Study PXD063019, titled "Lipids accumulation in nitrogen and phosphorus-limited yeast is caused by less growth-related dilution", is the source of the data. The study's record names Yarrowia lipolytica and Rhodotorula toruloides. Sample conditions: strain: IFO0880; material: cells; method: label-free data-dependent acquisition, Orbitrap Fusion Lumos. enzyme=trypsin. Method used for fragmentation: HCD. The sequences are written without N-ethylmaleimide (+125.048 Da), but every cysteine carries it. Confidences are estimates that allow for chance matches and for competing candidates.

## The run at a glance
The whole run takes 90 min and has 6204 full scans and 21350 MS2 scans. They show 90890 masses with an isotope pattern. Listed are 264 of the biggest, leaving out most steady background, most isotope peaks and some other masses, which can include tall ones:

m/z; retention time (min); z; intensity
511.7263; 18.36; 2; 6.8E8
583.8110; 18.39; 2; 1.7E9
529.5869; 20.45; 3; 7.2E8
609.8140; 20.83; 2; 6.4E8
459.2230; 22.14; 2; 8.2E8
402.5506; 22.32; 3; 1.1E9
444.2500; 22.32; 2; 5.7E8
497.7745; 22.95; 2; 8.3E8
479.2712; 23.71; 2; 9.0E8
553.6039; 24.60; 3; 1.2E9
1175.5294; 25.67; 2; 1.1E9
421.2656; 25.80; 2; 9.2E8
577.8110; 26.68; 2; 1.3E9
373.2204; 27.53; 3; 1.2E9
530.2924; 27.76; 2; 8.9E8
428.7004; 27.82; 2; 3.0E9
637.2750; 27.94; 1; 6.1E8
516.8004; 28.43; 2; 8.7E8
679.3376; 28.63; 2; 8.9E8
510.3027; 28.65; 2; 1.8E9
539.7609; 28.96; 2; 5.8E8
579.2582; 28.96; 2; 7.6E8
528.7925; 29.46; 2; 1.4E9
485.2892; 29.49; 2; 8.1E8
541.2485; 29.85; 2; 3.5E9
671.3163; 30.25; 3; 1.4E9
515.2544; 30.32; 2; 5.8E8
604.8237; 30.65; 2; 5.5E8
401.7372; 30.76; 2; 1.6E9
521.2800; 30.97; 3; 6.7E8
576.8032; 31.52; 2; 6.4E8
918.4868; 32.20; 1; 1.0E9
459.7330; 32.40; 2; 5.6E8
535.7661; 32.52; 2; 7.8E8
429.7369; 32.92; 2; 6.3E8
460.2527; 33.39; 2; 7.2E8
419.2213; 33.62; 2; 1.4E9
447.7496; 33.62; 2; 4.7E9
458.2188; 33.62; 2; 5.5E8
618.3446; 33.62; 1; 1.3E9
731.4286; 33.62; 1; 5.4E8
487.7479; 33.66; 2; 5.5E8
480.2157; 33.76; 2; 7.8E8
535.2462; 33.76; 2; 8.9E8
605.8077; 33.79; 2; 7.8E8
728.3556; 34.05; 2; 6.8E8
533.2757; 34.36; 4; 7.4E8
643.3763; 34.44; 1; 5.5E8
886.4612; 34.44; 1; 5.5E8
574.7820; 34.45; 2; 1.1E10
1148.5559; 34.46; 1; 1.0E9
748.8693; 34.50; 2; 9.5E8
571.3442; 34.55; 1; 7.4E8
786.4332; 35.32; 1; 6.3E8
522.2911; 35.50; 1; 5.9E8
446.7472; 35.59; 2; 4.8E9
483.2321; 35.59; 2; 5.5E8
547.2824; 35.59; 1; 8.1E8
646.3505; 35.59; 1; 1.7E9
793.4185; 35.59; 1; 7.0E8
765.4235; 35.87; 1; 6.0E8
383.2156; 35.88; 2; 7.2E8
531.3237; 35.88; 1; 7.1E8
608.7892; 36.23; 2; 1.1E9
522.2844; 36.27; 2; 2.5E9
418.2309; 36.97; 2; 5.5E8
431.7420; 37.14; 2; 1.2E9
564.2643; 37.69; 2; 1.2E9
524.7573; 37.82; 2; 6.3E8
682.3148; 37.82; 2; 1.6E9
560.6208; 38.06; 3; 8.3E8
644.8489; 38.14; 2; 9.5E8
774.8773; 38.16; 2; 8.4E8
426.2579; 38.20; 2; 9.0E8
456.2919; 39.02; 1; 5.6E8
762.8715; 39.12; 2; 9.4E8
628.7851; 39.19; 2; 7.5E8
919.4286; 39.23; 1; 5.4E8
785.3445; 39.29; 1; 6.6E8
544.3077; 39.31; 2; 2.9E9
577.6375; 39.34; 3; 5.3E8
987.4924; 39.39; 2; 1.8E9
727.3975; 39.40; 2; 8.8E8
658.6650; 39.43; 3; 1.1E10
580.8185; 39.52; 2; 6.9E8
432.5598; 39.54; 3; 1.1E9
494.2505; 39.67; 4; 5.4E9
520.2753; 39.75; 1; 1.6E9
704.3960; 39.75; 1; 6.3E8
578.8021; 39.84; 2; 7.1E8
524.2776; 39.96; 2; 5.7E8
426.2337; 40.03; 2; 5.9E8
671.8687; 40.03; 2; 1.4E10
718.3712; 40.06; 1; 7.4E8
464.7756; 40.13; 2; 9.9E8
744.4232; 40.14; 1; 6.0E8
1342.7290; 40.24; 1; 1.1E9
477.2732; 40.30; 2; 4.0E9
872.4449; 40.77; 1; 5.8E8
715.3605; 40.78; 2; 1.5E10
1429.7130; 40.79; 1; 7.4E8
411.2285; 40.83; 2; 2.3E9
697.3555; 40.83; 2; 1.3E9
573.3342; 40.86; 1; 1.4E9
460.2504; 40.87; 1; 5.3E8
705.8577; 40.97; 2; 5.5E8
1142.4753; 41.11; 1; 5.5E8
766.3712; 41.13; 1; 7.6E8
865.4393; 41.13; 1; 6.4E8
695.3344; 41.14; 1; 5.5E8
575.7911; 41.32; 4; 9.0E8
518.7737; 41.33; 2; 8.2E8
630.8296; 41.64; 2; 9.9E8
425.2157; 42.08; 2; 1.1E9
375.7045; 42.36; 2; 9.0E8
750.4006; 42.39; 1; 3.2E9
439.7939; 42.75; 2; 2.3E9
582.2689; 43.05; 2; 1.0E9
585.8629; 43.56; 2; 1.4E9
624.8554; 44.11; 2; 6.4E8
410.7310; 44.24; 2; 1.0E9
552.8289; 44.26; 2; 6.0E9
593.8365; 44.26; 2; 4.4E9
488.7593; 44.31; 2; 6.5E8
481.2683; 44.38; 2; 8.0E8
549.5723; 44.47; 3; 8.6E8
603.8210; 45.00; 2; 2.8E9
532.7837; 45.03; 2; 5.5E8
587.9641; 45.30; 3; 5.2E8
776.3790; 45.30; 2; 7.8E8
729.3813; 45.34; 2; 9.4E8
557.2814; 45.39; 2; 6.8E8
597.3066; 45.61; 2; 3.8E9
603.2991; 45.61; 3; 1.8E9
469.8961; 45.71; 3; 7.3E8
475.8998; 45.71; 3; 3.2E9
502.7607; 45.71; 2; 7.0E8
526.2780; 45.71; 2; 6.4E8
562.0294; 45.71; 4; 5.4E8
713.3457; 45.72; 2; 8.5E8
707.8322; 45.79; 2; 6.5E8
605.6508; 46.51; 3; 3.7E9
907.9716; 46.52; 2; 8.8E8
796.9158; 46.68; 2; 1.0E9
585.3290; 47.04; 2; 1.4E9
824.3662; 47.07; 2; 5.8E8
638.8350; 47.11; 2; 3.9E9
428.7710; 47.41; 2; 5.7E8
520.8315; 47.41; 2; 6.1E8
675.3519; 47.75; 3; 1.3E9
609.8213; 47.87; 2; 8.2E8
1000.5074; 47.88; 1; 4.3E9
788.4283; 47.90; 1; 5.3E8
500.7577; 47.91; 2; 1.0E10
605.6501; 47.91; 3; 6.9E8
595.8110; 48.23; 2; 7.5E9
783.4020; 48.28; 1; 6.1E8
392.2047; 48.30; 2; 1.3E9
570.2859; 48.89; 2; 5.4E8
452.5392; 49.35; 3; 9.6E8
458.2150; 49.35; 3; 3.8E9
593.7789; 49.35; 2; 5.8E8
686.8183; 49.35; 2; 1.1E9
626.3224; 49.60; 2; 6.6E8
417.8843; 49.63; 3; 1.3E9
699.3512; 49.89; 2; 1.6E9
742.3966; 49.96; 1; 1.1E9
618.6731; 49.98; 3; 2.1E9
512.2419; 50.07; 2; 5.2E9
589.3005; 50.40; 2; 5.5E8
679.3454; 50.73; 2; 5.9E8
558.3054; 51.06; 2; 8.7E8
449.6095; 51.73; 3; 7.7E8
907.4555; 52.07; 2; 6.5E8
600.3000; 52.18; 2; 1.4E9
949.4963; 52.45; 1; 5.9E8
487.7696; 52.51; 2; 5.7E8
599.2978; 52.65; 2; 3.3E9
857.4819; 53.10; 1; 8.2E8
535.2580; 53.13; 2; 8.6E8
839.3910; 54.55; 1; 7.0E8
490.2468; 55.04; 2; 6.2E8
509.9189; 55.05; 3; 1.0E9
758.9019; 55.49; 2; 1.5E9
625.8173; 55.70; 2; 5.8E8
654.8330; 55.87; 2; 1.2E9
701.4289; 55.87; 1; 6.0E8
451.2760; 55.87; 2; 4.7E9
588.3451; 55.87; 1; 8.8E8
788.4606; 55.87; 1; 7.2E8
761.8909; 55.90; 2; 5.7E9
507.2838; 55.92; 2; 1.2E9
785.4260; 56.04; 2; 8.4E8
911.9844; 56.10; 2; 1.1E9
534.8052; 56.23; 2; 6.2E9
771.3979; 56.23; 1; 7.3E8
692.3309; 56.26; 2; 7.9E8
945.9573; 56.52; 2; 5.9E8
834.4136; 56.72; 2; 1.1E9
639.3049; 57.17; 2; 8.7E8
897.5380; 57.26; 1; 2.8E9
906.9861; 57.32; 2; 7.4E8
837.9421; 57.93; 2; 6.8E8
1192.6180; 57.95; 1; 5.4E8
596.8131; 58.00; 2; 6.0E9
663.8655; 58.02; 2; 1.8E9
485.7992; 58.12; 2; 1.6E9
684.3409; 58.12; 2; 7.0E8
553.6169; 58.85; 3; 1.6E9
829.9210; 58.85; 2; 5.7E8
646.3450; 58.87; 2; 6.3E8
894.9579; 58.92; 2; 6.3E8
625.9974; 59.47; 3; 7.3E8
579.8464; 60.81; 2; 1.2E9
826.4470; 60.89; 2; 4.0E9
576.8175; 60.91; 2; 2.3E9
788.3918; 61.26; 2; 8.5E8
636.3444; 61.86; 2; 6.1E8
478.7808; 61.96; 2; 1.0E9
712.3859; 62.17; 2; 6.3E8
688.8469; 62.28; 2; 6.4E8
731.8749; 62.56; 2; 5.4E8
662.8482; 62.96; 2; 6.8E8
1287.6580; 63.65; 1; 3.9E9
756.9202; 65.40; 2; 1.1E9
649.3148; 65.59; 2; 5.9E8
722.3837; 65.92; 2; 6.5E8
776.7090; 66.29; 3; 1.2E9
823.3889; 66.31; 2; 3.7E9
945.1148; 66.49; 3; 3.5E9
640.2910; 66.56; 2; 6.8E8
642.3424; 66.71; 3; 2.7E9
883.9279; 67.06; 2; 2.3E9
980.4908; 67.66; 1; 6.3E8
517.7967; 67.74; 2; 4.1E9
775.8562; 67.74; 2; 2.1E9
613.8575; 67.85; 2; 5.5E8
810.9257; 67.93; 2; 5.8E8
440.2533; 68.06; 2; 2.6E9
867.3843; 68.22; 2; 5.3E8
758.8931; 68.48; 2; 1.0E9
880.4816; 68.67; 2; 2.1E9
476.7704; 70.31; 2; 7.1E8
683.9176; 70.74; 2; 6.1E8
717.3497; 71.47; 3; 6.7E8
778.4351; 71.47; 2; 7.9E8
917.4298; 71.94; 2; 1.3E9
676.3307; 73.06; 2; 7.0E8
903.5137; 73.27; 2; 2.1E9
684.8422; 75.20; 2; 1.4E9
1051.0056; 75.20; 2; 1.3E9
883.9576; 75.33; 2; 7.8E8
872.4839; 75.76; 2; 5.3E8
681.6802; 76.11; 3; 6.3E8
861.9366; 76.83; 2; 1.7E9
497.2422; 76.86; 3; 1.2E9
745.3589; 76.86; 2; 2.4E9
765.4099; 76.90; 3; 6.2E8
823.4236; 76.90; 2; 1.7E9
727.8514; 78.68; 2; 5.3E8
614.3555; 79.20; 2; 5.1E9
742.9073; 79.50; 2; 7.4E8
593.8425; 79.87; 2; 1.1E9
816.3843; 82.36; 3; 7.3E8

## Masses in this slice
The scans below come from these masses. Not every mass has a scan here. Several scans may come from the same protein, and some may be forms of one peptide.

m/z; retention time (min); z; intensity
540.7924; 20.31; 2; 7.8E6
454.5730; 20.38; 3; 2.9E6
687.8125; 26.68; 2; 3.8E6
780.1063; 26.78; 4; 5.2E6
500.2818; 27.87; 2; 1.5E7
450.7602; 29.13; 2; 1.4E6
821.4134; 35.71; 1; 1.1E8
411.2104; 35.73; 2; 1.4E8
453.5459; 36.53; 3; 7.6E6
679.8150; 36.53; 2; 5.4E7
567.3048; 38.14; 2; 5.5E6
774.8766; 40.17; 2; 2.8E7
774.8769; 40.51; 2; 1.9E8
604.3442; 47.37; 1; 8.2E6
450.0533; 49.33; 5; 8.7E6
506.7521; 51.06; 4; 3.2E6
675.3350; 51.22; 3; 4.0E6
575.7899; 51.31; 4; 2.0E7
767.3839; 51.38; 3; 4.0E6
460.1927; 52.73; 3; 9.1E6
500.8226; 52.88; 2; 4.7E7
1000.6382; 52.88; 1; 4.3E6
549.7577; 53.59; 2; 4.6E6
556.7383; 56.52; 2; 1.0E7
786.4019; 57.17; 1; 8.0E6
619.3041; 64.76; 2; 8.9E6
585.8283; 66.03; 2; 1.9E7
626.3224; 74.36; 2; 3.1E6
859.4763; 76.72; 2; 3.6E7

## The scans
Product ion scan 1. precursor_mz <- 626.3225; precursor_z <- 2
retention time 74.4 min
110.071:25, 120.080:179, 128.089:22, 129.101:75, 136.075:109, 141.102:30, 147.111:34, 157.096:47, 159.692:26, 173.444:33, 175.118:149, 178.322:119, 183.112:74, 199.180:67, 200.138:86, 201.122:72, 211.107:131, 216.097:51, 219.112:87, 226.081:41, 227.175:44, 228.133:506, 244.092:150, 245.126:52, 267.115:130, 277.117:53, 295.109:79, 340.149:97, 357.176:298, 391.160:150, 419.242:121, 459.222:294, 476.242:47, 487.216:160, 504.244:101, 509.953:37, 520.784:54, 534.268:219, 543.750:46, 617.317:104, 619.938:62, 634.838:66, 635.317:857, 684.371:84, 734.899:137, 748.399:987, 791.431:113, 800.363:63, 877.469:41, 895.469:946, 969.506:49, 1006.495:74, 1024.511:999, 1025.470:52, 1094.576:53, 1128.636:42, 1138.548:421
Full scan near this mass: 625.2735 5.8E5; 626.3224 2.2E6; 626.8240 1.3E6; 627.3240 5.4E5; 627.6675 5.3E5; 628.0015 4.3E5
Peak assignments: 1024.511 = y8, 748.399 = y6, 895.469 = y7, 635.317 = y5, 228.133 = b2, 1138.548 = y9, 357.176 = b3, 534.268 = y4, 120.080 = imm F, 487.216 = b4-17, 244.092 = internal NE, 391.160 = internal NEF, 175.118 = y1, 211.107 = b2-17, 419.242 = y3, 504.244 = b4, 340.149 = b3-17, 200.138 = a2, 1006.495 = y8-18, 277.117 = internal EF, 216.097 = internal NE-28, 226.081 = internal NE-18
Candidate peptides:
* INEFLTDMIR: high, 99%
Source protein: BY PROTMAP: gi|472582692|gb|EMS20370.1| pentatricopeptide repeat protein [Rhodosporidium toruloides NP11] gi|647398986|emb|CDR43350.1| RHTO0S08e00386g1_1 [Rhodosporidium toruloides] (FGENESH: predicted gene_5.269, A0A0K3CD92)

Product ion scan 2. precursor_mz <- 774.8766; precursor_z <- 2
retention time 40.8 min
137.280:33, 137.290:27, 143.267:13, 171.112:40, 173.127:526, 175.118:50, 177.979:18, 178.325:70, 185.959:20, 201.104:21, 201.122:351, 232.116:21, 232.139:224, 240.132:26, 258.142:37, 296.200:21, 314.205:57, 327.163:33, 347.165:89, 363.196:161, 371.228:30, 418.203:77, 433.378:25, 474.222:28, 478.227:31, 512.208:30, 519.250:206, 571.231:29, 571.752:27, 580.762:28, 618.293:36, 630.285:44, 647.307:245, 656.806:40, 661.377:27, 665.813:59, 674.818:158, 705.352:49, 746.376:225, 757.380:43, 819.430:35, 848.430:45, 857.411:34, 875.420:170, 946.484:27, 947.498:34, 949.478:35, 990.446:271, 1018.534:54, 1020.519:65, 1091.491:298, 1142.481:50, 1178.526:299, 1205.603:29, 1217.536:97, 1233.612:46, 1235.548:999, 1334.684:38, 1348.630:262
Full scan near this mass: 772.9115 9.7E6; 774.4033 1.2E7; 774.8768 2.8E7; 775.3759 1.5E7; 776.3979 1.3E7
Peak assignments: 1235.548 = y12, 173.127 = a2, 201.122 = b2, 1178.526 = y11, 1091.491 = y10, 990.446 = y9, 1348.630 = y13, 647.307 = y6, 746.376 = y7, 232.139 = y2, 519.250 = y5, 875.420 = y8, 674.818 = y13^2, 1217.536 = y12-18, 347.165 = y3, 418.203 = y4, 665.813 = y13-18^2, 314.205 = b3, 175.118 = y1, 630.285 = y6-17, 171.112 = internal IG, 258.142 = internal IGS, 857.411 = y8-18, 371.228 = b4, 580.762 = y11-18^2, 240.132 = internal IGS-18
Candidate peptides:
* SIIGSTDEVQTADGR: high, 99%
Source protein: RHTO0S24e01178g1_1 (RHTO0S_24e01178g, A0A061BML1)

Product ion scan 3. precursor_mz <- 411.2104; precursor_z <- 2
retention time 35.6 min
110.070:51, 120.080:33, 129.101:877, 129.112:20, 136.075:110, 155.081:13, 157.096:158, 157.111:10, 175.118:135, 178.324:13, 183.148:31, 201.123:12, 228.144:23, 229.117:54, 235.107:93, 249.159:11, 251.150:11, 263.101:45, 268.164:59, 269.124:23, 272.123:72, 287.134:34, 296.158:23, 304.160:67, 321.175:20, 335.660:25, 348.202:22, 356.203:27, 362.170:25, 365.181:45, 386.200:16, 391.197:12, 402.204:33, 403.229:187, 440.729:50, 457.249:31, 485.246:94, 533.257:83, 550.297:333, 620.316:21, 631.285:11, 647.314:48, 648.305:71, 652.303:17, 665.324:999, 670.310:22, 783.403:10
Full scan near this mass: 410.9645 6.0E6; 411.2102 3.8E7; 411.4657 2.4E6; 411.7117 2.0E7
Peak assignments: 665.324 = y5, 129.101 = a2, 550.297 = y4, 403.229 = y3, 157.096 = b2, 175.118 = y1, 235.107 = internal DF-28, 272.123 = b3, 304.160 = y2, 229.117 = internal VE, 263.101 = internal DF, 287.134 = y2-17, 120.080 = imm F, 402.204 = parent-18^2, 362.170 = internal VDF, 129.112 = imm R, 386.200 = y3-17, 201.123 = internal VE-28
Candidate peptides:
* GVDFVER: high, 98%
Source protein: Glutathione S-transferase (FGENESH: predicted gene_1.453, A0A0K3C7D6)

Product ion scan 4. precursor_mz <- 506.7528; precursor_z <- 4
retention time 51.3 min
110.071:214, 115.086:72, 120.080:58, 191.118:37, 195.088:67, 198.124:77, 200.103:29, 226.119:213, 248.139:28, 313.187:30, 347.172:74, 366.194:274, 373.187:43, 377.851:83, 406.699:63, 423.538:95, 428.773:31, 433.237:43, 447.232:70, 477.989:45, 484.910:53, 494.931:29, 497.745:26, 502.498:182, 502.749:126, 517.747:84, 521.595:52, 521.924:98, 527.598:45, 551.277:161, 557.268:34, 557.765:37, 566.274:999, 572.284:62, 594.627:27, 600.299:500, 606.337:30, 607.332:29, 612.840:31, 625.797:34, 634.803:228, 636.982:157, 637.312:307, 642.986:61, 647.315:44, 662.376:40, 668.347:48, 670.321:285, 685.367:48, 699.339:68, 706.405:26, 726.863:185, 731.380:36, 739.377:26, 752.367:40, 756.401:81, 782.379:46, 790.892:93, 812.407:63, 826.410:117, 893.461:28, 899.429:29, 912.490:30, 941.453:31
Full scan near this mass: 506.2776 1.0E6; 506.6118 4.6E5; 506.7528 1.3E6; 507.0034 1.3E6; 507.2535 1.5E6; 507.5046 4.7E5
Peak assignments: 566.274 = y10^2, 600.299 = y16^3, 670.321 = y12^2, 366.194 = y6^2, 634.803 = y11^2, 110.071 = imm H, 226.119 = b2, 726.863 = y13^2, 502.498 = parent-17^4, 551.277 = y15^3, 502.749 = parent-17^4 M+1, 826.410 = y15^2, 423.538 = y11^3, 790.892 = y14^2, 517.747 = y9^2, 377.851 = y10^3, 756.401 = b7, 198.124 = a2, 347.172 = internal QFA, 447.232 = b8^2, 572.284 = b5, 642.986 = y17^3, 120.080 = imm F, 484.910 = y13^3, 685.367 = b6, 782.379 = y14-17^2, 527.598 = y14^3, 647.315 = b12^2, 373.187 = b3, 557.765 = y10-17^2, 731.380 = y6, 557.268 = y10-18^2, 625.797 = y11-18^2, 313.187 = internal AQL, 200.103 = internal AQ, 893.461 = b8, 739.377 = b7-17
Candidate peptides:
* PQFAQLAHPSTDSSERPR: high, 99%
Source protein: BY PROTMAP: gi|472582692|gb|EMS20370.1| pentatricopeptide repeat protein [Rhodosporidium toruloides NP11] gi|647398986|emb|CDR43350.1| RHTO0S08e00386g1_1 [Rhodosporidium toruloides] (FGENESH: predicted gene_5.269, A0A0K3CD92)

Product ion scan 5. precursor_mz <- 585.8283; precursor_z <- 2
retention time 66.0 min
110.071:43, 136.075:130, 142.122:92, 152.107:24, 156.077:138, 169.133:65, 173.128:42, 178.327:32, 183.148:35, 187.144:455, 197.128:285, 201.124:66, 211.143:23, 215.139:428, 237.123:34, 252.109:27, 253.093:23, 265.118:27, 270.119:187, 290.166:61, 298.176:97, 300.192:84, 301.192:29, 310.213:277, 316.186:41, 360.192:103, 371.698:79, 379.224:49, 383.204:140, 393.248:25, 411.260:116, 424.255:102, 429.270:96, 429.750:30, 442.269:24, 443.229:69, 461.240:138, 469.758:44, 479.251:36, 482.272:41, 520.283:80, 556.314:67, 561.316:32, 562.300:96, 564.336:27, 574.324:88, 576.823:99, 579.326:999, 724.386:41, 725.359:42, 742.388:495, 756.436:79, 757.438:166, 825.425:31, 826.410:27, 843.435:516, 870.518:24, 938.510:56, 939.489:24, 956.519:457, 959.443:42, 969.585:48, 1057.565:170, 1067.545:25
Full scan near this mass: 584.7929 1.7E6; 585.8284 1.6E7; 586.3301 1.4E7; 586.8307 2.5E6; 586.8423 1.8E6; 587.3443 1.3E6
Peak assignments: nothing assigned
Candidate peptides: unknown

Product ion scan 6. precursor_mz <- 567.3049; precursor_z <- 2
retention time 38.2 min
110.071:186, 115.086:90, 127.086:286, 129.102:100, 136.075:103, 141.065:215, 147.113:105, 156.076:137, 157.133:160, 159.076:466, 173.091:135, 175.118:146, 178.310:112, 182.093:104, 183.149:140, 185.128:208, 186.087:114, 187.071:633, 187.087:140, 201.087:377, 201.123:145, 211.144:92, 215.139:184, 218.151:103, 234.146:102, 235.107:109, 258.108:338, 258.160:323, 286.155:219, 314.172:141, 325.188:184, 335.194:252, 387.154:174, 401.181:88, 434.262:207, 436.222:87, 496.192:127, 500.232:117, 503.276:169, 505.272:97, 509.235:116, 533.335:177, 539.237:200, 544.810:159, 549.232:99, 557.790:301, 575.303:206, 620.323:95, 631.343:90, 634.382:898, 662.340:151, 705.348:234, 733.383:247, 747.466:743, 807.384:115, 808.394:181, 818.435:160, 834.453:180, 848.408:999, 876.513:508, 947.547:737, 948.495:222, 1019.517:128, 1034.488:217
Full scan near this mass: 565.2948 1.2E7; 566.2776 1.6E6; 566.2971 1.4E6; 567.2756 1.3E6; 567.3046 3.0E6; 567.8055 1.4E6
Peak assignments: 634.382 = y6, 747.466 = y7, 947.547 = y9, 187.071 = b2, 876.513 = y8, 159.076 = a2, 201.087 = internal EA, 258.108 = b3, 258.160 = y5-18^2, 335.194 = y3, 434.262 = y4, 215.139 = internal IT, 533.335 = y5, 387.154 = b4, 201.123 = internal TV, 314.172 = internal AEI, 173.091 = internal EA-28, 500.232 = b5, 147.113 = y1, 234.146 = y2, 129.102 = y1-18
Candidate peptides:
* GEAEITVVTSK: high, 99%
Source protein: Protein HIR (FGENESH: predicted gene_6.533, A0A0K3CGS3)

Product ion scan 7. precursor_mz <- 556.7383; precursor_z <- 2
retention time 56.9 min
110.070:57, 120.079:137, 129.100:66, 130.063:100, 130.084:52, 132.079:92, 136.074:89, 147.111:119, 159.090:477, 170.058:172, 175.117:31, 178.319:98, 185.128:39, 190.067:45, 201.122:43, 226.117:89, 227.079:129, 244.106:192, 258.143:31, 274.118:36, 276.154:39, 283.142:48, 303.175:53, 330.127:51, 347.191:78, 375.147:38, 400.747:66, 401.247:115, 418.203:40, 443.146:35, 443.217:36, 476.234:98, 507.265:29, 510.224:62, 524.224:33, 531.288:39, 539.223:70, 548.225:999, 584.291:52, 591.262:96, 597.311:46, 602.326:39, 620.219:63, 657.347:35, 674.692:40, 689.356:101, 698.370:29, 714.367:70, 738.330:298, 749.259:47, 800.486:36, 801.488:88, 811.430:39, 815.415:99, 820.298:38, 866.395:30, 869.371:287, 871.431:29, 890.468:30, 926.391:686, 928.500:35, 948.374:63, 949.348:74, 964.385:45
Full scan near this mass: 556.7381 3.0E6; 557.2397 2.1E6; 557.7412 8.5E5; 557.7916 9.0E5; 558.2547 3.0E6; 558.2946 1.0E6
Peak assignments: 548.225 = parent-17^2, 926.391 = y8, 159.090 = imm W, 738.330 = y6, 869.371 = y7, 244.106 = b2, 120.079 = imm F, 147.111 = y1, 476.234 = y4, 591.262 = y5, 347.191 = y3, 129.100 = y1-18, 130.084 = y1-17, 330.127 = internal EAE, 276.154 = y2, 375.147 = b3, 258.143 = y2-18
Candidate peptides:
* WGMFDEAEK: high, 99%
Source protein: BY PROTMAP: gi|472582692|gb|EMS20370.1| pentatricopeptide repeat protein [Rhodosporidium toruloides NP11] gi|647398986|emb|CDR43350.1| RHTO0S08e00386g1_1 [Rhodosporidium toruloides] (FGENESH: predicted gene_5.269, A0A0K3CD92)

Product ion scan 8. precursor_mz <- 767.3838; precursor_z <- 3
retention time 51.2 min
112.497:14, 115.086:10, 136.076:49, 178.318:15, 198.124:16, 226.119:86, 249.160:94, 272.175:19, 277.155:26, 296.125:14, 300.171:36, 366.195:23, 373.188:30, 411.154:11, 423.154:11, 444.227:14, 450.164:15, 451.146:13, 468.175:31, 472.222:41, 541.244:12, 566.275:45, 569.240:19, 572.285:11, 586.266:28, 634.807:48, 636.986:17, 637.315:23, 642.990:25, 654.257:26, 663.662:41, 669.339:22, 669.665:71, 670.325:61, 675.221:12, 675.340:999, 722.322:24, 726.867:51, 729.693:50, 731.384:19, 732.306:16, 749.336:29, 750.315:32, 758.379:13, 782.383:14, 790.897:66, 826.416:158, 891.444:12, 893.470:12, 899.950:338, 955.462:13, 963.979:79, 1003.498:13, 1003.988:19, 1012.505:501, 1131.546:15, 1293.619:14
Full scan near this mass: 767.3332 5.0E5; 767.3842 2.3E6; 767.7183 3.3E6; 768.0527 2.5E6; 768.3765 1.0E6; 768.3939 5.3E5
Against scan 4, the neutral mass is about 276.15 Da heavier. The peaks in common include that scan's y6^2, y10^2, y11^2, y12^2, y13^2, y14^2, y15^2 and y17^3.
Peak assignments: 675.340 = y18^3, 1012.505 = y18^2, 899.950 = y16^2, 826.416 = y15^2, 249.160 = a2, 226.119 = internal PQ, 963.979 = y17^2, 790.897 = y14^2, 670.325 = y12^2, 726.867 = y13^2, 729.693 = y19^3, 136.076 = imm Y, 634.807 = y11^2, 566.275 = y10^2, 373.188 = internal PQF, 277.155 = b2, 642.990 = y17^3, 366.195 = y6^2, 1003.988 = y18-17^2, 272.175 = y2, 731.384 = y6, 198.124 = internal PQ-28, 1131.546 = y10, 782.383 = y14-17^2, 444.227 = internal PQFA, 955.462 = y17-17^2, 1003.498 = y18-18^2, 891.444 = y16-17^2, 572.285 = internal PQFAQ
Candidate peptides:
* LYPQFAQLAHPSTDSSERPR: high, 99%
Source protein: BY PROTMAP: gi|472582692|gb|EMS20370.1| pentatricopeptide repeat protein [Rhodosporidium toruloides NP11] gi|647398986|emb|CDR43350.1| RHTO0S08e00386g1_1 [Rhodosporidium toruloides] (FGENESH: predicted gene_5.269, A0A0K3CD92)

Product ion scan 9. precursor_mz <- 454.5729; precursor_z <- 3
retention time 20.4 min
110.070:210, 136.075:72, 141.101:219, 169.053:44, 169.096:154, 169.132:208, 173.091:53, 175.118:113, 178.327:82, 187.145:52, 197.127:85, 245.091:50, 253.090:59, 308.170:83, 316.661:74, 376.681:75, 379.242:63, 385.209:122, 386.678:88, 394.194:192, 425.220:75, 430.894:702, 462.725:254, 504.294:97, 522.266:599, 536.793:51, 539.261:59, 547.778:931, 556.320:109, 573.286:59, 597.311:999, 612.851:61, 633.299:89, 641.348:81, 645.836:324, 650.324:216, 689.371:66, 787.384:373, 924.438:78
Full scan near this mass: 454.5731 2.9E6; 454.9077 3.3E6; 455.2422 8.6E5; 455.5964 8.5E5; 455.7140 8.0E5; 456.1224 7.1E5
Peak assignments: 597.311 = y10^2, 547.778 = y9^2, 430.894 = y11^3, 522.266 = y4, 787.384 = y6, 645.836 = y11^2, 462.725 = y7^2, 141.101 = a2, 650.324 = y5, 110.070 = imm H, 169.132 = internal PV-28, 394.194 = y6^2, 169.096 = b2, 175.118 = y1, 504.294 = internal PVGLH, 633.299 = y5-17, 197.127 = internal PV, 308.170 = internal GLH, 641.348 = internal PVGLHH, 924.438 = y7, 316.661 = y5-18^2, 136.075 = imm Y, 539.261 = y9-17^2
Candidate peptides:
* APVGLHHQPSYR: high, 99%
Source protein: choline-phosphate cytidylyltransferase (FGENESH: predicted gene_13.90, A0A0K3CL76)

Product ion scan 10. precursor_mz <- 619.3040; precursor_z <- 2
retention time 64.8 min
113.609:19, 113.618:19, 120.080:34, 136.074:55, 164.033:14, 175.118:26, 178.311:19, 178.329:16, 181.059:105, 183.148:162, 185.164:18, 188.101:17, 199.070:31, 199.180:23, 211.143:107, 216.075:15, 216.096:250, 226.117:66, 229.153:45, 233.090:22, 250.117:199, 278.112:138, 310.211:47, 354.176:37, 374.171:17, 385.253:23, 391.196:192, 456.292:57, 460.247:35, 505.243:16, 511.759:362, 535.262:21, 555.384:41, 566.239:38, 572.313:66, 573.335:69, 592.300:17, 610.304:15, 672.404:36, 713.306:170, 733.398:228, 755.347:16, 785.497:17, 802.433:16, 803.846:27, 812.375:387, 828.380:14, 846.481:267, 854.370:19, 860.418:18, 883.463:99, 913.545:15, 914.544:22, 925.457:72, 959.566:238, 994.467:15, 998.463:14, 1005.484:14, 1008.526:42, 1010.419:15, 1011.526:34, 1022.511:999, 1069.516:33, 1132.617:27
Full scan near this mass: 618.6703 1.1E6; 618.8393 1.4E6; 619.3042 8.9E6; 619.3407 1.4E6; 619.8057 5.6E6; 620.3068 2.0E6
Peak assignments: 1022.511 = y7, 812.375 = y5, 511.759 = y7^2, 216.096 = b2, 713.306 = y4, 183.148 = internal PI-28, 211.143 = internal PI, 925.457 = y6, 226.117 = internal QP, 136.074 = imm Y, 310.211 = internal PIV, 566.239 = y3, 120.080 = imm F, 199.070 = b2-17, 175.118 = y1, 188.101 = a2, 610.304 = parent-18^2, 1005.484 = y7-17
Candidate peptides:
* SQPIVFYCR: high, 99%
Source protein: BY PROTMAP: gi|472580523|gb|EMS18315.1| endoplasmic reticulum protein [Rhodosporidium toruloides NP11] gi|647401908|emb|CDR48263.1| RHTO0S16e04808g1_1 [Rhodosporidium toruloides] (FGENESH: predicted gene_7.8, A0A0K3CGP4)

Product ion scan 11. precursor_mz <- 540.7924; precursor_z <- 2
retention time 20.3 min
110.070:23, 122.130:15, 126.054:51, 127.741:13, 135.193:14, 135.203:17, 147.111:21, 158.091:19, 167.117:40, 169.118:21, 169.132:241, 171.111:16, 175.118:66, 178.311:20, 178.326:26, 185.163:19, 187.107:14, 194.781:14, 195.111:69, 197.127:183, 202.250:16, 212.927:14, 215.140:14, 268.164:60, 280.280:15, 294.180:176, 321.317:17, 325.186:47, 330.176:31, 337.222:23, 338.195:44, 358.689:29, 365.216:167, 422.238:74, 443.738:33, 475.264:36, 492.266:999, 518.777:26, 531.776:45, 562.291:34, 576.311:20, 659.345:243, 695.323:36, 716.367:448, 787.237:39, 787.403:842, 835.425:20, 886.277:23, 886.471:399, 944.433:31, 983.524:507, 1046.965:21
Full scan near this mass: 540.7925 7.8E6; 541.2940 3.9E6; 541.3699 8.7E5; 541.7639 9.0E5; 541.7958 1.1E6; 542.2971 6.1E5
Peak assignments: 492.266 = y10^2, 787.403 = y8, 983.524 = y10, 716.367 = y7, 886.471 = y9, 659.345 = y6, 169.132 = internal PV-28, 197.127 = internal PV, 294.180 = b3, 365.216 = b4, 422.238 = b5, 195.111 = b2, 175.118 = y1, 268.164 = internal PVA, 325.186 = internal PVAG, 167.117 = a2, 475.264 = y4, 562.291 = y5, 443.738 = y9^2, 330.176 = y6^2, 358.689 = y7^2, 337.222 = a4, 835.425 = b9, 158.091 = y1-17, 171.111 = internal VA
Candidate peptides:
* PPVAGPSTQAR: high, 99%
Source protein: non-specific serine/threonine protein kinase (FGENESH: predicted gene_9.405, A0A0K3CJT9)

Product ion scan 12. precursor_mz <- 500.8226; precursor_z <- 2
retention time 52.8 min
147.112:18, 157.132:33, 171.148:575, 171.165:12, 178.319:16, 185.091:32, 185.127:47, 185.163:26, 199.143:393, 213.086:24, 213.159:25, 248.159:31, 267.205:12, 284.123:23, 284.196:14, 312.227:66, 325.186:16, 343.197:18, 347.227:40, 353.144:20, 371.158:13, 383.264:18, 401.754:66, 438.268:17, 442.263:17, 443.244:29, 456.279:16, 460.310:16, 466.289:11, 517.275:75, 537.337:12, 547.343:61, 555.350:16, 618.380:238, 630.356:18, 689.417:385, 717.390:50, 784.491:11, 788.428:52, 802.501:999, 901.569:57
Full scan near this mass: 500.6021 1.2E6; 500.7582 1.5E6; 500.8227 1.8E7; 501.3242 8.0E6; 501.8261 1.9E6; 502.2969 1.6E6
Peak assignments: 802.501 = y8, 171.148 = a2, 199.143 = b2, 689.417 = y7, 618.380 = y6, 312.227 = b3, 401.754 = y8^2, 547.343 = y5, 901.569 = y9, 185.127 = internal LA, 347.227 = y3, 157.132 = internal LA-28, 248.159 = y2, 185.163 = internal VL-28, 213.159 = internal VL, 383.264 = b4, 343.197 = internal LAAS, 147.112 = y1, 460.310 = y4, 284.196 = internal VLA, 784.491 = y8-18
Candidate peptides:
* VVLAASIVTK: high, 99%
Source protein: Cytoplasm protein (Rt10032_c15g5565, A0A511KMF0)

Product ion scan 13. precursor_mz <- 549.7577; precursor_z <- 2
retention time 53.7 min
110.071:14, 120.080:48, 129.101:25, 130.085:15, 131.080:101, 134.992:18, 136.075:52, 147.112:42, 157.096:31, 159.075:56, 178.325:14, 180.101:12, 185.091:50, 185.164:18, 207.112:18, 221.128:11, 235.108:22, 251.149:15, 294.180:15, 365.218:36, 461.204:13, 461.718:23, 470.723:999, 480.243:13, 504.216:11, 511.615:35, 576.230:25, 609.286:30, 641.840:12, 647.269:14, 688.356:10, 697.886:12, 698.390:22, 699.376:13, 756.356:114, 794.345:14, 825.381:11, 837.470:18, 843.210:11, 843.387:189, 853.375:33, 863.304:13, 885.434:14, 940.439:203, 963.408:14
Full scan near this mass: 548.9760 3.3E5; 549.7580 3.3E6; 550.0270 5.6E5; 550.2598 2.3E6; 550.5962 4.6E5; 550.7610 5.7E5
Peak assignments: 470.723 = y8^2, 940.439 = y8, 843.387 = y7, 756.356 = y6, 131.080 = a2, 159.075 = b2, 185.091 = internal PS, 120.080 = imm F, 147.112 = y1, 365.218 = y3, 157.096 = internal PS-28, 609.286 = y5, 129.101 = y1-18, 576.230 = internal PSFED, 461.718 = y8-18^2, 235.108 = internal SF, 207.112 = internal SF-28, 130.085 = y1-17, 294.180 = y2, 647.269 = internal PSFEDA, 461.204 = internal PSFE, 480.243 = y4, 825.381 = y7-18
Candidate peptides:
* SAPSFEDAFK: high, 99%
Source protein: BY PROTMAP: gi|472582692|gb|EMS20370.1| pentatricopeptide repeat protein [Rhodosporidium toruloides NP11] gi|647398986|emb|CDR43350.1| RHTO0S08e00386g1_1 [Rhodosporidium toruloides] (FGENESH: predicted gene_5.269, A0A0K3CD92)

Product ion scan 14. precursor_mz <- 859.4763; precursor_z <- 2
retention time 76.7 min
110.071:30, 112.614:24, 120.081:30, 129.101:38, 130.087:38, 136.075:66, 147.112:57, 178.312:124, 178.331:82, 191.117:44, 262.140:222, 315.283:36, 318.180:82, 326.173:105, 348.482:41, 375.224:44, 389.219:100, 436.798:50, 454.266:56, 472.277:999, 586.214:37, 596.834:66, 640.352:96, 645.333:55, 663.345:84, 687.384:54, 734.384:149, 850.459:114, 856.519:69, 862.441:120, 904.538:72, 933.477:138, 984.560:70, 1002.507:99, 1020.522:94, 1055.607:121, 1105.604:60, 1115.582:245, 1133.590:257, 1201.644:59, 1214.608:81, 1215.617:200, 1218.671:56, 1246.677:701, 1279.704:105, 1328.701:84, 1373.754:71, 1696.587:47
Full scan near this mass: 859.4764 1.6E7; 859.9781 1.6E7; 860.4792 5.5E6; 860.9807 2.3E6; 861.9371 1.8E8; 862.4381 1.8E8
Peak assignments: 472.277 = y4, 1246.677 = b12, 1133.590 = b11, 1115.582 = b11-18, 262.140 = y2, 734.384 = b7, 933.477 = b9, 1055.607 = y10, 862.441 = b8, 326.173 = b3, 1279.704 = y12, 1002.507 = b10-18, 640.352 = y12^2, 1020.522 = b10, 663.345 = b6, 984.560 = y9, 856.519 = y8, 596.834 = y11^2, 1105.604 = a11, 147.112 = y1, 454.266 = y4-18, 645.333 = b6-18, 375.224 = y3, 130.087 = y1-17, 129.101 = y1-18, 110.071 = imm H
Candidate peptides:
* [Gln->pyro-Glu]-QTLISHAQASLIPLDK: high, 99%
Source protein: Glutathione S-transferase (FGENESH: predicted gene_1.453, A0A0K3C7D6)

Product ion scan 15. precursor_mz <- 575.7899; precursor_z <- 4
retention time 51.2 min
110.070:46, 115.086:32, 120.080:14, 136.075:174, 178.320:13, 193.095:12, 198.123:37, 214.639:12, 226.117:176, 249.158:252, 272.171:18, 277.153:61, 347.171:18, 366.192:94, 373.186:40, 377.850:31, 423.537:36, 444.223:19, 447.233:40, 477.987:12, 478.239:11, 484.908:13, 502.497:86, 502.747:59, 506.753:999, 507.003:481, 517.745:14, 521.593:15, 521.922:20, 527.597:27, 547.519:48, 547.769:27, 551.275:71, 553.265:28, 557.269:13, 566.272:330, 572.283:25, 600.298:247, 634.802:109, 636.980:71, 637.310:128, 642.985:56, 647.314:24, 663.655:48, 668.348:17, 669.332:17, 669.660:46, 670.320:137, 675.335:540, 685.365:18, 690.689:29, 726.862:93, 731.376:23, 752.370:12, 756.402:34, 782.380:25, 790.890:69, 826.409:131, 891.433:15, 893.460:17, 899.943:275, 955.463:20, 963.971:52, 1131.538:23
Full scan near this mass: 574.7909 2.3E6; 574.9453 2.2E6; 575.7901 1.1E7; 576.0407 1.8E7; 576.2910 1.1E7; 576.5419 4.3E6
The same neutral mass as scan 8, in a different charge state and at about the same time. The peaks in common include that scan's y12^2, y13^2, y14^2, y15^2, y16^2, y17^2, y17^3 and y18^3.
Peak assignments: 506.753 = y18^4, 675.335 = y18^3, 507.003 = y18^4 M+1, 566.272 = y10^2, 899.943 = y16^2, 249.158 = a2, 600.298 = y16^3, 226.117 = internal PQ, 136.075 = imm Y, 670.320 = y12^2, 826.409 = y15^2, 634.802 = y11^2, 366.192 = y6^2, 726.862 = y13^2, 551.275 = y15^3, 790.890 = y14^2, 277.153 = b2, 642.985 = y17^3, 963.971 = y17^2, 547.519 = y19^4, 110.070 = imm H, 373.186 = internal PQF, 198.123 = internal PQ-28, 423.537 = y11^3, 377.850 = y10^3, 547.769 = y19^4 M+1, 527.597 = y14^3, 572.283 = internal PQFAQ, 782.380 = y14-17^2, 1131.538 = y10, 731.376 = y6, 955.463 = y17-17^2, 444.223 = internal PQFA, 272.171 = y2, 347.171 = internal QFA, 685.365 = internal PQFAQL, 668.348 = b12-18^2, 891.433 = y16-17^2, 120.080 = imm F, 517.745 = y9^2, 557.269 = y10-18^2, 484.908 = y13^3, 214.639 = y3^2
Candidate peptides:
* LYPQFAQLAHPSTDSSERPR: high, 99%
Source protein: BY PROTMAP: gi|472582692|gb|EMS20370.1| pentatricopeptide repeat protein [Rhodosporidium toruloides NP11] gi|647398986|emb|CDR43350.1| RHTO0S08e00386g1_1 [Rhodosporidium toruloides] (FGENESH: predicted gene_5.269, A0A0K3CD92)

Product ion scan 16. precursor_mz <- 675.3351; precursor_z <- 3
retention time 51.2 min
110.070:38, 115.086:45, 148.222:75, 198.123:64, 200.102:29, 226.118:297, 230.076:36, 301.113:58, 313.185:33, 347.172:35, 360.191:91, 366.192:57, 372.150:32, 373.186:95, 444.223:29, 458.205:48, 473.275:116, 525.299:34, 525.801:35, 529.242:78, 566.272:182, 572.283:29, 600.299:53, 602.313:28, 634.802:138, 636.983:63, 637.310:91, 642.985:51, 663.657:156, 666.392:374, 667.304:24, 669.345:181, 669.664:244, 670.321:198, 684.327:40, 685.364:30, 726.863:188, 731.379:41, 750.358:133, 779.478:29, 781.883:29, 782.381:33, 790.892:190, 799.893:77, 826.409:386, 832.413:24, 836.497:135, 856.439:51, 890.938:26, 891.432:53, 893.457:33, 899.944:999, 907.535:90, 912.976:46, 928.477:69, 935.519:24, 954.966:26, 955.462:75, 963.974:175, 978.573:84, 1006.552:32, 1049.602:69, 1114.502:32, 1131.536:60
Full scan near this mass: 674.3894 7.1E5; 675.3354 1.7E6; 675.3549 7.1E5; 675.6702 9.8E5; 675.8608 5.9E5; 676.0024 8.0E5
The same neutral mass as scan 4, at another charge and at about the same time. Recurring here: that scan's y10^2, y11^2, y12^2, y13^2, y14^2, y15^2, y16^3 and y17^3.
Peak assignments: 899.944 = y16^2, 826.409 = y15^2, 226.118 = b2, 669.664 = parent-17^3, 670.321 = y12^2, 790.892 = y14^2, 726.863 = y13^2, 566.272 = y10^2, 963.974 = y17^2, 634.802 = y11^2, 373.186 = b3, 955.462 = y17-17^2, 198.123 = a2, 1131.536 = y10, 366.192 = y6^2, 600.299 = y16^3, 891.432 = y16-17^2, 642.985 = y17^3, 731.379 = y6, 110.070 = imm H, 347.172 = internal QFA, 893.457 = b8, 782.381 = y14-17^2, 313.185 = internal AQL, 1114.502 = y10-17, 685.364 = b6, 572.283 = b5, 200.102 = internal AQ, 444.223 = b4, 781.883 = y14-18^2, 890.938 = y16-18^2, 954.966 = y17-18^2
Candidate peptides:
* PQFAQLAHPSTDSSERPR: high, 99%
Source protein: BY PROTMAP: gi|472582692|gb|EMS20370.1| pentatricopeptide repeat protein [Rhodosporidium toruloides NP11] gi|647398986|emb|CDR43350.1| RHTO0S08e00386g1_1 [Rhodosporidium toruloides] (FGENESH: predicted gene_5.269, A0A0K3CD92)

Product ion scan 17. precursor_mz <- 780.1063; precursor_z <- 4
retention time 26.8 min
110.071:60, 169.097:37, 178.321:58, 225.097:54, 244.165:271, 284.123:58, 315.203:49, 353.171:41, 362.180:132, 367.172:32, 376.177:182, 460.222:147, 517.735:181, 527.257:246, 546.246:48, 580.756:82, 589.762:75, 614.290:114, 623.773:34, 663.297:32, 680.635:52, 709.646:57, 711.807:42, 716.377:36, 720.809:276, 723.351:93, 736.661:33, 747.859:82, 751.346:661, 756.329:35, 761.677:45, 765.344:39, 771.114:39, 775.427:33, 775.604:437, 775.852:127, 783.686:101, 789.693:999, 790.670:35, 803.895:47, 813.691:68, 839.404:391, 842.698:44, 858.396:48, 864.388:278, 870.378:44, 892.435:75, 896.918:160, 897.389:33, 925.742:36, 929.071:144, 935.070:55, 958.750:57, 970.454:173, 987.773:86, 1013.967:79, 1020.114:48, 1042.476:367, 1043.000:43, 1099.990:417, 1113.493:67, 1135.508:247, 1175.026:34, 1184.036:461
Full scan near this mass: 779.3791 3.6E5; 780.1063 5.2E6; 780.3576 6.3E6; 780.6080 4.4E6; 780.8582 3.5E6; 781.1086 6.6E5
Peak assignments: 789.693 = y25^3, 751.346 = b7, 1184.036 = y25^2, 775.604 = parent-18^4, 1099.990 = y23^2, 839.404 = y18^2, 1042.476 = y22^2, 864.388 = y27^3, 720.809 = b14^2, 244.165 = y2, 1135.508 = y24^2, 527.257 = b5, 376.177 = b7^2, 517.735 = b10^2, 970.454 = y20^2, 896.918 = y19^2, 460.222 = b9^2, 775.852 = parent-17^4, 614.290 = b6, 723.351 = a7, 987.773 = y31^3, 580.756 = b12-18^2, 1013.967 = y21^2, 589.762 = b12^2, 892.435 = y10, 1113.493 = b22^2, 110.071 = imm H, 284.123 = internal PAD, 958.750 = b30^3, 709.646 = b21^3, 935.070 = b29^3, 225.097 = internal SH, 680.635 = b20^3, 315.203 = y3, 546.246 = b11^2, 761.677 = b23^3, 711.807 = b14-18^2, 169.097 = internal PA, 756.329 = b15^2, 1175.026 = y25-18^2, 663.297 = b13^2, 367.172 = b7-18^2
Candidate peptides:
* RPASDSHPADGSFDAGGREESVGSSSTGTAPK: high, 99%
Source protein: Uncharacterized protein (AAT19DRAFT_14510, A0A2T0A825)

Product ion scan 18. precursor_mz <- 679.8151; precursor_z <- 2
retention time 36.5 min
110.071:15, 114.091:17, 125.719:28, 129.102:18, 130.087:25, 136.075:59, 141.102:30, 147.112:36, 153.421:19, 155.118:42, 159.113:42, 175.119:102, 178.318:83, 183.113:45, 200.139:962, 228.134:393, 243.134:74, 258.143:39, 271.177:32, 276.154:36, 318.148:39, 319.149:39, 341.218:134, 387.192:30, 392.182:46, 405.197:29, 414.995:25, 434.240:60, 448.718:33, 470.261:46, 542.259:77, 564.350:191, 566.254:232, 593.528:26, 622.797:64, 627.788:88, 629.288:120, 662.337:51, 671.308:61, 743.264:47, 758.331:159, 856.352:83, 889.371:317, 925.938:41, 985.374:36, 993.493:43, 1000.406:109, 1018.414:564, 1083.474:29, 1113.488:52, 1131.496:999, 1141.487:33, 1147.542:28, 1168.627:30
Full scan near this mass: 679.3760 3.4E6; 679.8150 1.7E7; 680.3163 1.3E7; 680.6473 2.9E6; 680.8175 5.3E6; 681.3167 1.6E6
Peak assignments: 1131.496 = y9, 200.139 = a2, 1018.414 = y8, 228.134 = b2, 889.371 = y7, 566.254 = y9^2, 758.331 = y6, 341.218 = b3, 629.288 = y5, 1000.406 = y8-18, 542.259 = y4, 243.134 = internal LE, 622.797 = y10^2, 671.308 = parent-17^2, 1113.488 = y9-18, 470.261 = b4, 258.143 = y2-18, 147.112 = y1, 276.154 = y2, 1083.474 = b9, 405.197 = y3, 130.087 = y1-17, 129.102 = y1-18, 110.071 = imm H
Candidate peptides:
* NILEMESHEEK: high, 99%
Source protein: Cytoplasm protein (Rt10032_c15g5565, A0A511KMF0)

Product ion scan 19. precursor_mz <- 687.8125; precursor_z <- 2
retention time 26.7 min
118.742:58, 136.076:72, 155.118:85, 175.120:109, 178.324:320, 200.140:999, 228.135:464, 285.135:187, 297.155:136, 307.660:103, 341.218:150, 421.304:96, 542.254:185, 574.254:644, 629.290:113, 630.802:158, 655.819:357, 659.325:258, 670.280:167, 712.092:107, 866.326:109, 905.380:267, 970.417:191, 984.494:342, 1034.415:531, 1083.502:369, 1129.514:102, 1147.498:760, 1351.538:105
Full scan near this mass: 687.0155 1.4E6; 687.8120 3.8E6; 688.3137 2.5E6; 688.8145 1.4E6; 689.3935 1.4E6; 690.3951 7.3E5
Against scan 18, this peptide measures about 15.99 Da heavier. Shared peaks include that scan's b2, b3, y4 and y5. Moved by the same mass, divided by the ion's charge: scan 18's y7 to 905.380, y8 to 1034.415, y9 to 1147.498, y9^2 to 574.254, y10^2 to 630.802.
Peak assignments: 200.140 = a2, 1147.498 = y9, 574.254 = y9^2, 1034.415 = y8, 228.135 = b2, 1083.502 = y9-64, 655.819 = parent-64^2, 905.380 = y7, 970.417 = b8, 542.254 = y4, 630.802 = y10^2, 341.218 = b3, 629.290 = y5
Candidate peptides:
* NILEM[Oxidation]ESHEEK: high, 99%
Source protein: Cytoplasm protein (Rt10032_c15g5565, A0A511KMF0)

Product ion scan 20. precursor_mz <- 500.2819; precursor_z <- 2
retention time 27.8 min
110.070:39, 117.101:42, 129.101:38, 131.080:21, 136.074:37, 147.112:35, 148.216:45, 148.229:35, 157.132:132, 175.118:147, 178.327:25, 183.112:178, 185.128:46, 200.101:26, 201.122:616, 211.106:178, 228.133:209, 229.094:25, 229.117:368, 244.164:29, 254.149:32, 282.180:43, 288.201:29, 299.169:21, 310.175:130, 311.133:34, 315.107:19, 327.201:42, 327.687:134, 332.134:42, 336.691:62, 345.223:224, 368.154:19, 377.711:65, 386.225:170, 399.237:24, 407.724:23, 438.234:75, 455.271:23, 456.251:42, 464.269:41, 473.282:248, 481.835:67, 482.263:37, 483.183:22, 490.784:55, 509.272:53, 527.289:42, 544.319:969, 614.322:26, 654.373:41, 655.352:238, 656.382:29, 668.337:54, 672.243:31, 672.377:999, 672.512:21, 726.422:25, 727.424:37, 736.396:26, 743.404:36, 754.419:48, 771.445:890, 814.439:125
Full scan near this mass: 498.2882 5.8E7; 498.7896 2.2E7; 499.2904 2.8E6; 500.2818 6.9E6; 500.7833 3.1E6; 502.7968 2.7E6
Peak assignments: 672.377 = y6, 544.319 = y5, 771.445 = y7, 201.122 = a2, 229.117 = b2, 473.282 = y4, 655.352 = b6, 345.223 = y3, 228.133 = internal VQ, 211.106 = b2-18, 386.225 = y7^2, 175.118 = y1, 310.175 = b3-18, 438.234 = b4-18, 377.711 = y7-17^2, 336.691 = y6^2, 509.272 = b5-18, 754.419 = y7-17, 456.251 = b4, 327.201 = internal VVQ, 527.289 = b5, 288.201 = y2, 200.101 = internal QA, 455.271 = y4-18, 299.169 = internal VQA
Candidate peptides:
* EVVQAQGIR: high, 99%
Source protein: RHTO0S24e01178g1_1 (RHTO0S_24e01178g, A0A061BML1)

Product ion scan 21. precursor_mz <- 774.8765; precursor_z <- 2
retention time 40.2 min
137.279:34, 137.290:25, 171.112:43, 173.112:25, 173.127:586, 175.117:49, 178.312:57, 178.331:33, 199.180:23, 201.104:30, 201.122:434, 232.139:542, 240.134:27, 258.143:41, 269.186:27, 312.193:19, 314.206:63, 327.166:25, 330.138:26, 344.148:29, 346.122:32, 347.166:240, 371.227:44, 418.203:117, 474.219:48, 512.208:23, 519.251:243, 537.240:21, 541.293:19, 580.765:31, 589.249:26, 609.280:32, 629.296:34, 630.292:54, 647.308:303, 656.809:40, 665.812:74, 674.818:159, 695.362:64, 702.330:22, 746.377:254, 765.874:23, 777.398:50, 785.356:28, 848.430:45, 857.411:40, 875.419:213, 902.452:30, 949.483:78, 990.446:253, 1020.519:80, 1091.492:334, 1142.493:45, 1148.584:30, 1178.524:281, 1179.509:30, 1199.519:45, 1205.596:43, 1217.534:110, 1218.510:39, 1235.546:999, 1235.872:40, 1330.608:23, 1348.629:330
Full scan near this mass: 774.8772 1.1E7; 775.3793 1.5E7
Same precursor as scan 2. Shared peaks include that scan's y7, y8, y9, y10, y11, y12, y13 and y13^2.
Peak assignments: 1235.546 = y12, 173.127 = a2, 232.139 = y2, 201.122 = b2, 1091.492 = y10, 1348.629 = y13, 647.308 = y6, 1178.524 = y11, 746.377 = y7, 990.446 = y9, 519.251 = y5, 347.166 = y3, 875.419 = y8, 674.818 = y13^2, 418.203 = y4, 1217.534 = y12-18, 665.812 = y13-18^2, 314.206 = b3, 175.117 = y1, 371.227 = b4, 171.112 = internal IG, 258.143 = internal IGS, 857.411 = y8-18, 1218.510 = y12-17, 629.296 = y6-18, 346.122 = internal TDE, 580.765 = y11-18^2, 902.452 = b9, 240.134 = internal IGS-18, 330.138 = y3-17, 1330.608 = y13-18, 765.874 = parent-18^2, 537.240 = y10-18^2, 541.293 = b6-18
Candidate peptides:
* SIIGSTDEVQTADGR: high, 99%
Source protein: RHTO0S24e01178g1_1 (RHTO0S_24e01178g, A0A061BML1)

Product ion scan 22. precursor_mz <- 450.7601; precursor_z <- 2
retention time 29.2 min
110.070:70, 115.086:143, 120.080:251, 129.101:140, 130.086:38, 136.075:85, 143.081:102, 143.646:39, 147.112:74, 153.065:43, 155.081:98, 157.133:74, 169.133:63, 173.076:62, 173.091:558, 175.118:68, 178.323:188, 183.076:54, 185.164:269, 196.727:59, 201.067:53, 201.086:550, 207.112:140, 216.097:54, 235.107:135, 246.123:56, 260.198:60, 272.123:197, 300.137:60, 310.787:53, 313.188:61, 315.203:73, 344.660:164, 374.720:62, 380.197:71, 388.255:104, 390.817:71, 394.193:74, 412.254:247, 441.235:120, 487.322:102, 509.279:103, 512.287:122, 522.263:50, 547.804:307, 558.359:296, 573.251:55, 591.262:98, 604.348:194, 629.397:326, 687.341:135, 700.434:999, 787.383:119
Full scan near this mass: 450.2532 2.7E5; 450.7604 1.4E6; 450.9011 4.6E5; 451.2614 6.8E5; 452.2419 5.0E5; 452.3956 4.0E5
Peak assignments: 700.434 = y7, 173.091 = a2, 201.086 = b2, 629.397 = y6, 558.359 = y5, 412.254 = internal AVQL, 272.123 = b3, 115.086 = internal AA-28, 129.101 = y1-18, 388.255 = y3, 143.081 = internal AA, 487.322 = y4, 147.112 = y1, 315.203 = y6^2, 313.188 = internal AAAV, 260.198 = y2, 183.076 = b2-18, 130.086 = y1-17
Candidate peptides:
* AEAAAVQLK: fairly high, 90%
* EAAAVAQLK: very low, 5%
Source protein: RAD26-like SNF2 family DNA-dependent ATPase (FGENESH: predicted gene_13.234, A0A0K3CNI8)

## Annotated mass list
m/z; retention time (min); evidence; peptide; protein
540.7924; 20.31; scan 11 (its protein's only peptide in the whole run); PPVAGPSTQAR; non-specific serine/threonine protein kinase (A0A0K3CJT9) (rests on one peptide)
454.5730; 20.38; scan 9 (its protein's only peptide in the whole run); APVGLHHQPSYR; choline-phosphate cytidylyltransferase (A0A0K3CL76) (rests on one peptide)
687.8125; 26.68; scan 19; NILEM[Oxidation]ESHEEK; Cytoplasm protein (A0A511KMF0)
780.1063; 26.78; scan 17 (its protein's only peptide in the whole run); RPASDSHPADGSFDAGGREESVGSSSTGTAPK; Uncharacterized protein (A0A2T0A825) (rests on one peptide)
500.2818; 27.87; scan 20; EVVQAQGIR; RHTO0S24e01178g1_1 (A0A061BML1)
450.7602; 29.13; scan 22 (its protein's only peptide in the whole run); AEAAAVQLK; RAD26-like SNF2 family DNA-dependent ATPase (A0A0K3CNI8) (rests on one peptide)
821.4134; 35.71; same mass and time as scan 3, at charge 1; GVDFVER; Glutathione S-transferase (A0A0K3C7D6)
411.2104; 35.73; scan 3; GVDFVER; Glutathione S-transferase (A0A0K3C7D6)
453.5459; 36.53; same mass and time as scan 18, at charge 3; NILEMESHEEK; Cytoplasm protein (A0A511KMF0)
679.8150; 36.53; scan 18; NILEMESHEEK; Cytoplasm protein (A0A511KMF0)
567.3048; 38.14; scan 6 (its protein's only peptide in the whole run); GEAEITVVTSK; Protein HIR (A0A0K3CGS3) (rests on one peptide)
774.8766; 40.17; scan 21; SIIGSTDEVQTADGR; RHTO0S24e01178g1_1 (A0A061BML1)
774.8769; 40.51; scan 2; SIIGSTDEVQTADGR; RHTO0S24e01178g1_1 (A0A061BML1)
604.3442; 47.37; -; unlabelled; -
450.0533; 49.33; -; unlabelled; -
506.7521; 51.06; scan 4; PQFAQLAHPSTDSSERPR; BY PROTMAP: gi|472582692|gb|EMS20370.1| pentatricopeptide repeat protein [Rhodosporidium toruloides NP11] gi|647398986|emb|CDR43350.1| RHTO0S08e00386g1_1 [Rhodosporidium toruloides] (A0A0K3CD92)
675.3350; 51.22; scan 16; PQFAQLAHPSTDSSERPR; BY PROTMAP: gi|472582692|gb|EMS20370.1| pentatricopeptide repeat protein [Rhodosporidium toruloides NP11] gi|647398986|emb|CDR43350.1| RHTO0S08e00386g1_1 [Rhodosporidium toruloides] (A0A0K3CD92)
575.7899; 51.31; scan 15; LYPQFAQLAHPSTDSSERPR; BY PROTMAP: gi|472582692|gb|EMS20370.1| pentatricopeptide repeat protein [Rhodosporidium toruloides NP11] gi|647398986|emb|CDR43350.1| RHTO0S08e00386g1_1 [Rhodosporidium toruloides] (A0A0K3CD92)
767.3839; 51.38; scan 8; LYPQFAQLAHPSTDSSERPR; BY PROTMAP: gi|472582692|gb|EMS20370.1| pentatricopeptide repeat protein [Rhodosporidium toruloides NP11] gi|647398986|emb|CDR43350.1| RHTO0S08e00386g1_1 [Rhodosporidium toruloides] (A0A0K3CD92)
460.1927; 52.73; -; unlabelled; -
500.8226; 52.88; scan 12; VVLAASIVTK; Cytoplasm protein (A0A511KMF0)
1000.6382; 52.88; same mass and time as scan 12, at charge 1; VVLAASIVTK; Cytoplasm protein (A0A511KMF0)
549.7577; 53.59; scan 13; SAPSFEDAFK; BY PROTMAP: gi|472582692|gb|EMS20370.1| pentatricopeptide repeat protein [Rhodosporidium toruloides NP11] gi|647398986|emb|CDR43350.1| RHTO0S08e00386g1_1 [Rhodosporidium toruloides] (A0A0K3CD92)
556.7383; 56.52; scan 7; WGMFDEAEK; BY PROTMAP: gi|472582692|gb|EMS20370.1| pentatricopeptide repeat protein [Rhodosporidium toruloides NP11] gi|647398986|emb|CDR43350.1| RHTO0S08e00386g1_1 [Rhodosporidium toruloides] (A0A0K3CD92)
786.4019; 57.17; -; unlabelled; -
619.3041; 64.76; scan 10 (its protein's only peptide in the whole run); SQPIVFYCR; BY PROTMAP: gi|472580523|gb|EMS18315.1| endoplasmic reticulum protein [Rhodosporidium toruloides NP11] gi|647401908|emb|CDR48263.1| RHTO0S16e04808g1_1 [Rhodosporidium toruloides] (A0A0K3CGP4) (rests on one peptide)
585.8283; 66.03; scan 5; unlabelled; -
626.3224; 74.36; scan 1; INEFLTDMIR; BY PROTMAP: gi|472582692|gb|EMS20370.1| pentatricopeptide repeat protein [Rhodosporidium toruloides NP11] gi|647398986|emb|CDR43350.1| RHTO0S08e00386g1_1 [Rhodosporidium toruloides] (A0A0K3CD92)
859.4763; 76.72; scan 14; [Gln->pyro-Glu]-QTLISHAQASLIPLDK; Glutathione S-transferase (A0A0K3C7D6)

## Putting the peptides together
- Scans 1, 4, 7, 8, 13, 15 and 16: 5 peptides of BY PROTMAP: gi|472582692|gb|EMS20370.1| pentatricopeptide repeat protein [Rhodosporidium toruloides NP11] gi|647398986|emb|CDR43350.1| RHTO0S08e00386g1_1 [Rhodosporidium toruloides] (FGENESH: predicted gene_5.269, A0A0K3CD92). These scans cover residues 72-91, 493-502, 543-552 and 688-696 of its 785 residues.
- Scans 2, 20 and 21: 2 peptides of RHTO0S24e01178g1_1 (RHTO0S_24e01178g, A0A061BML1). These scans cover residues 188-196 and 223-237 of its 385 residues.
- Scans 3 and 14: 2 peptides of Glutathione S-transferase (FGENESH: predicted gene_1.453, A0A0K3C7D6). These scans cover residues 35-41 and 179-194 of its 267 residues.
- Scans 12, 18 and 19: 2 peptides of Cytoplasm protein (Rt10032_c15g5565, A0A511KMF0). These scans cover residues 1373-1382 and 1508-1518 of its 1927 residues.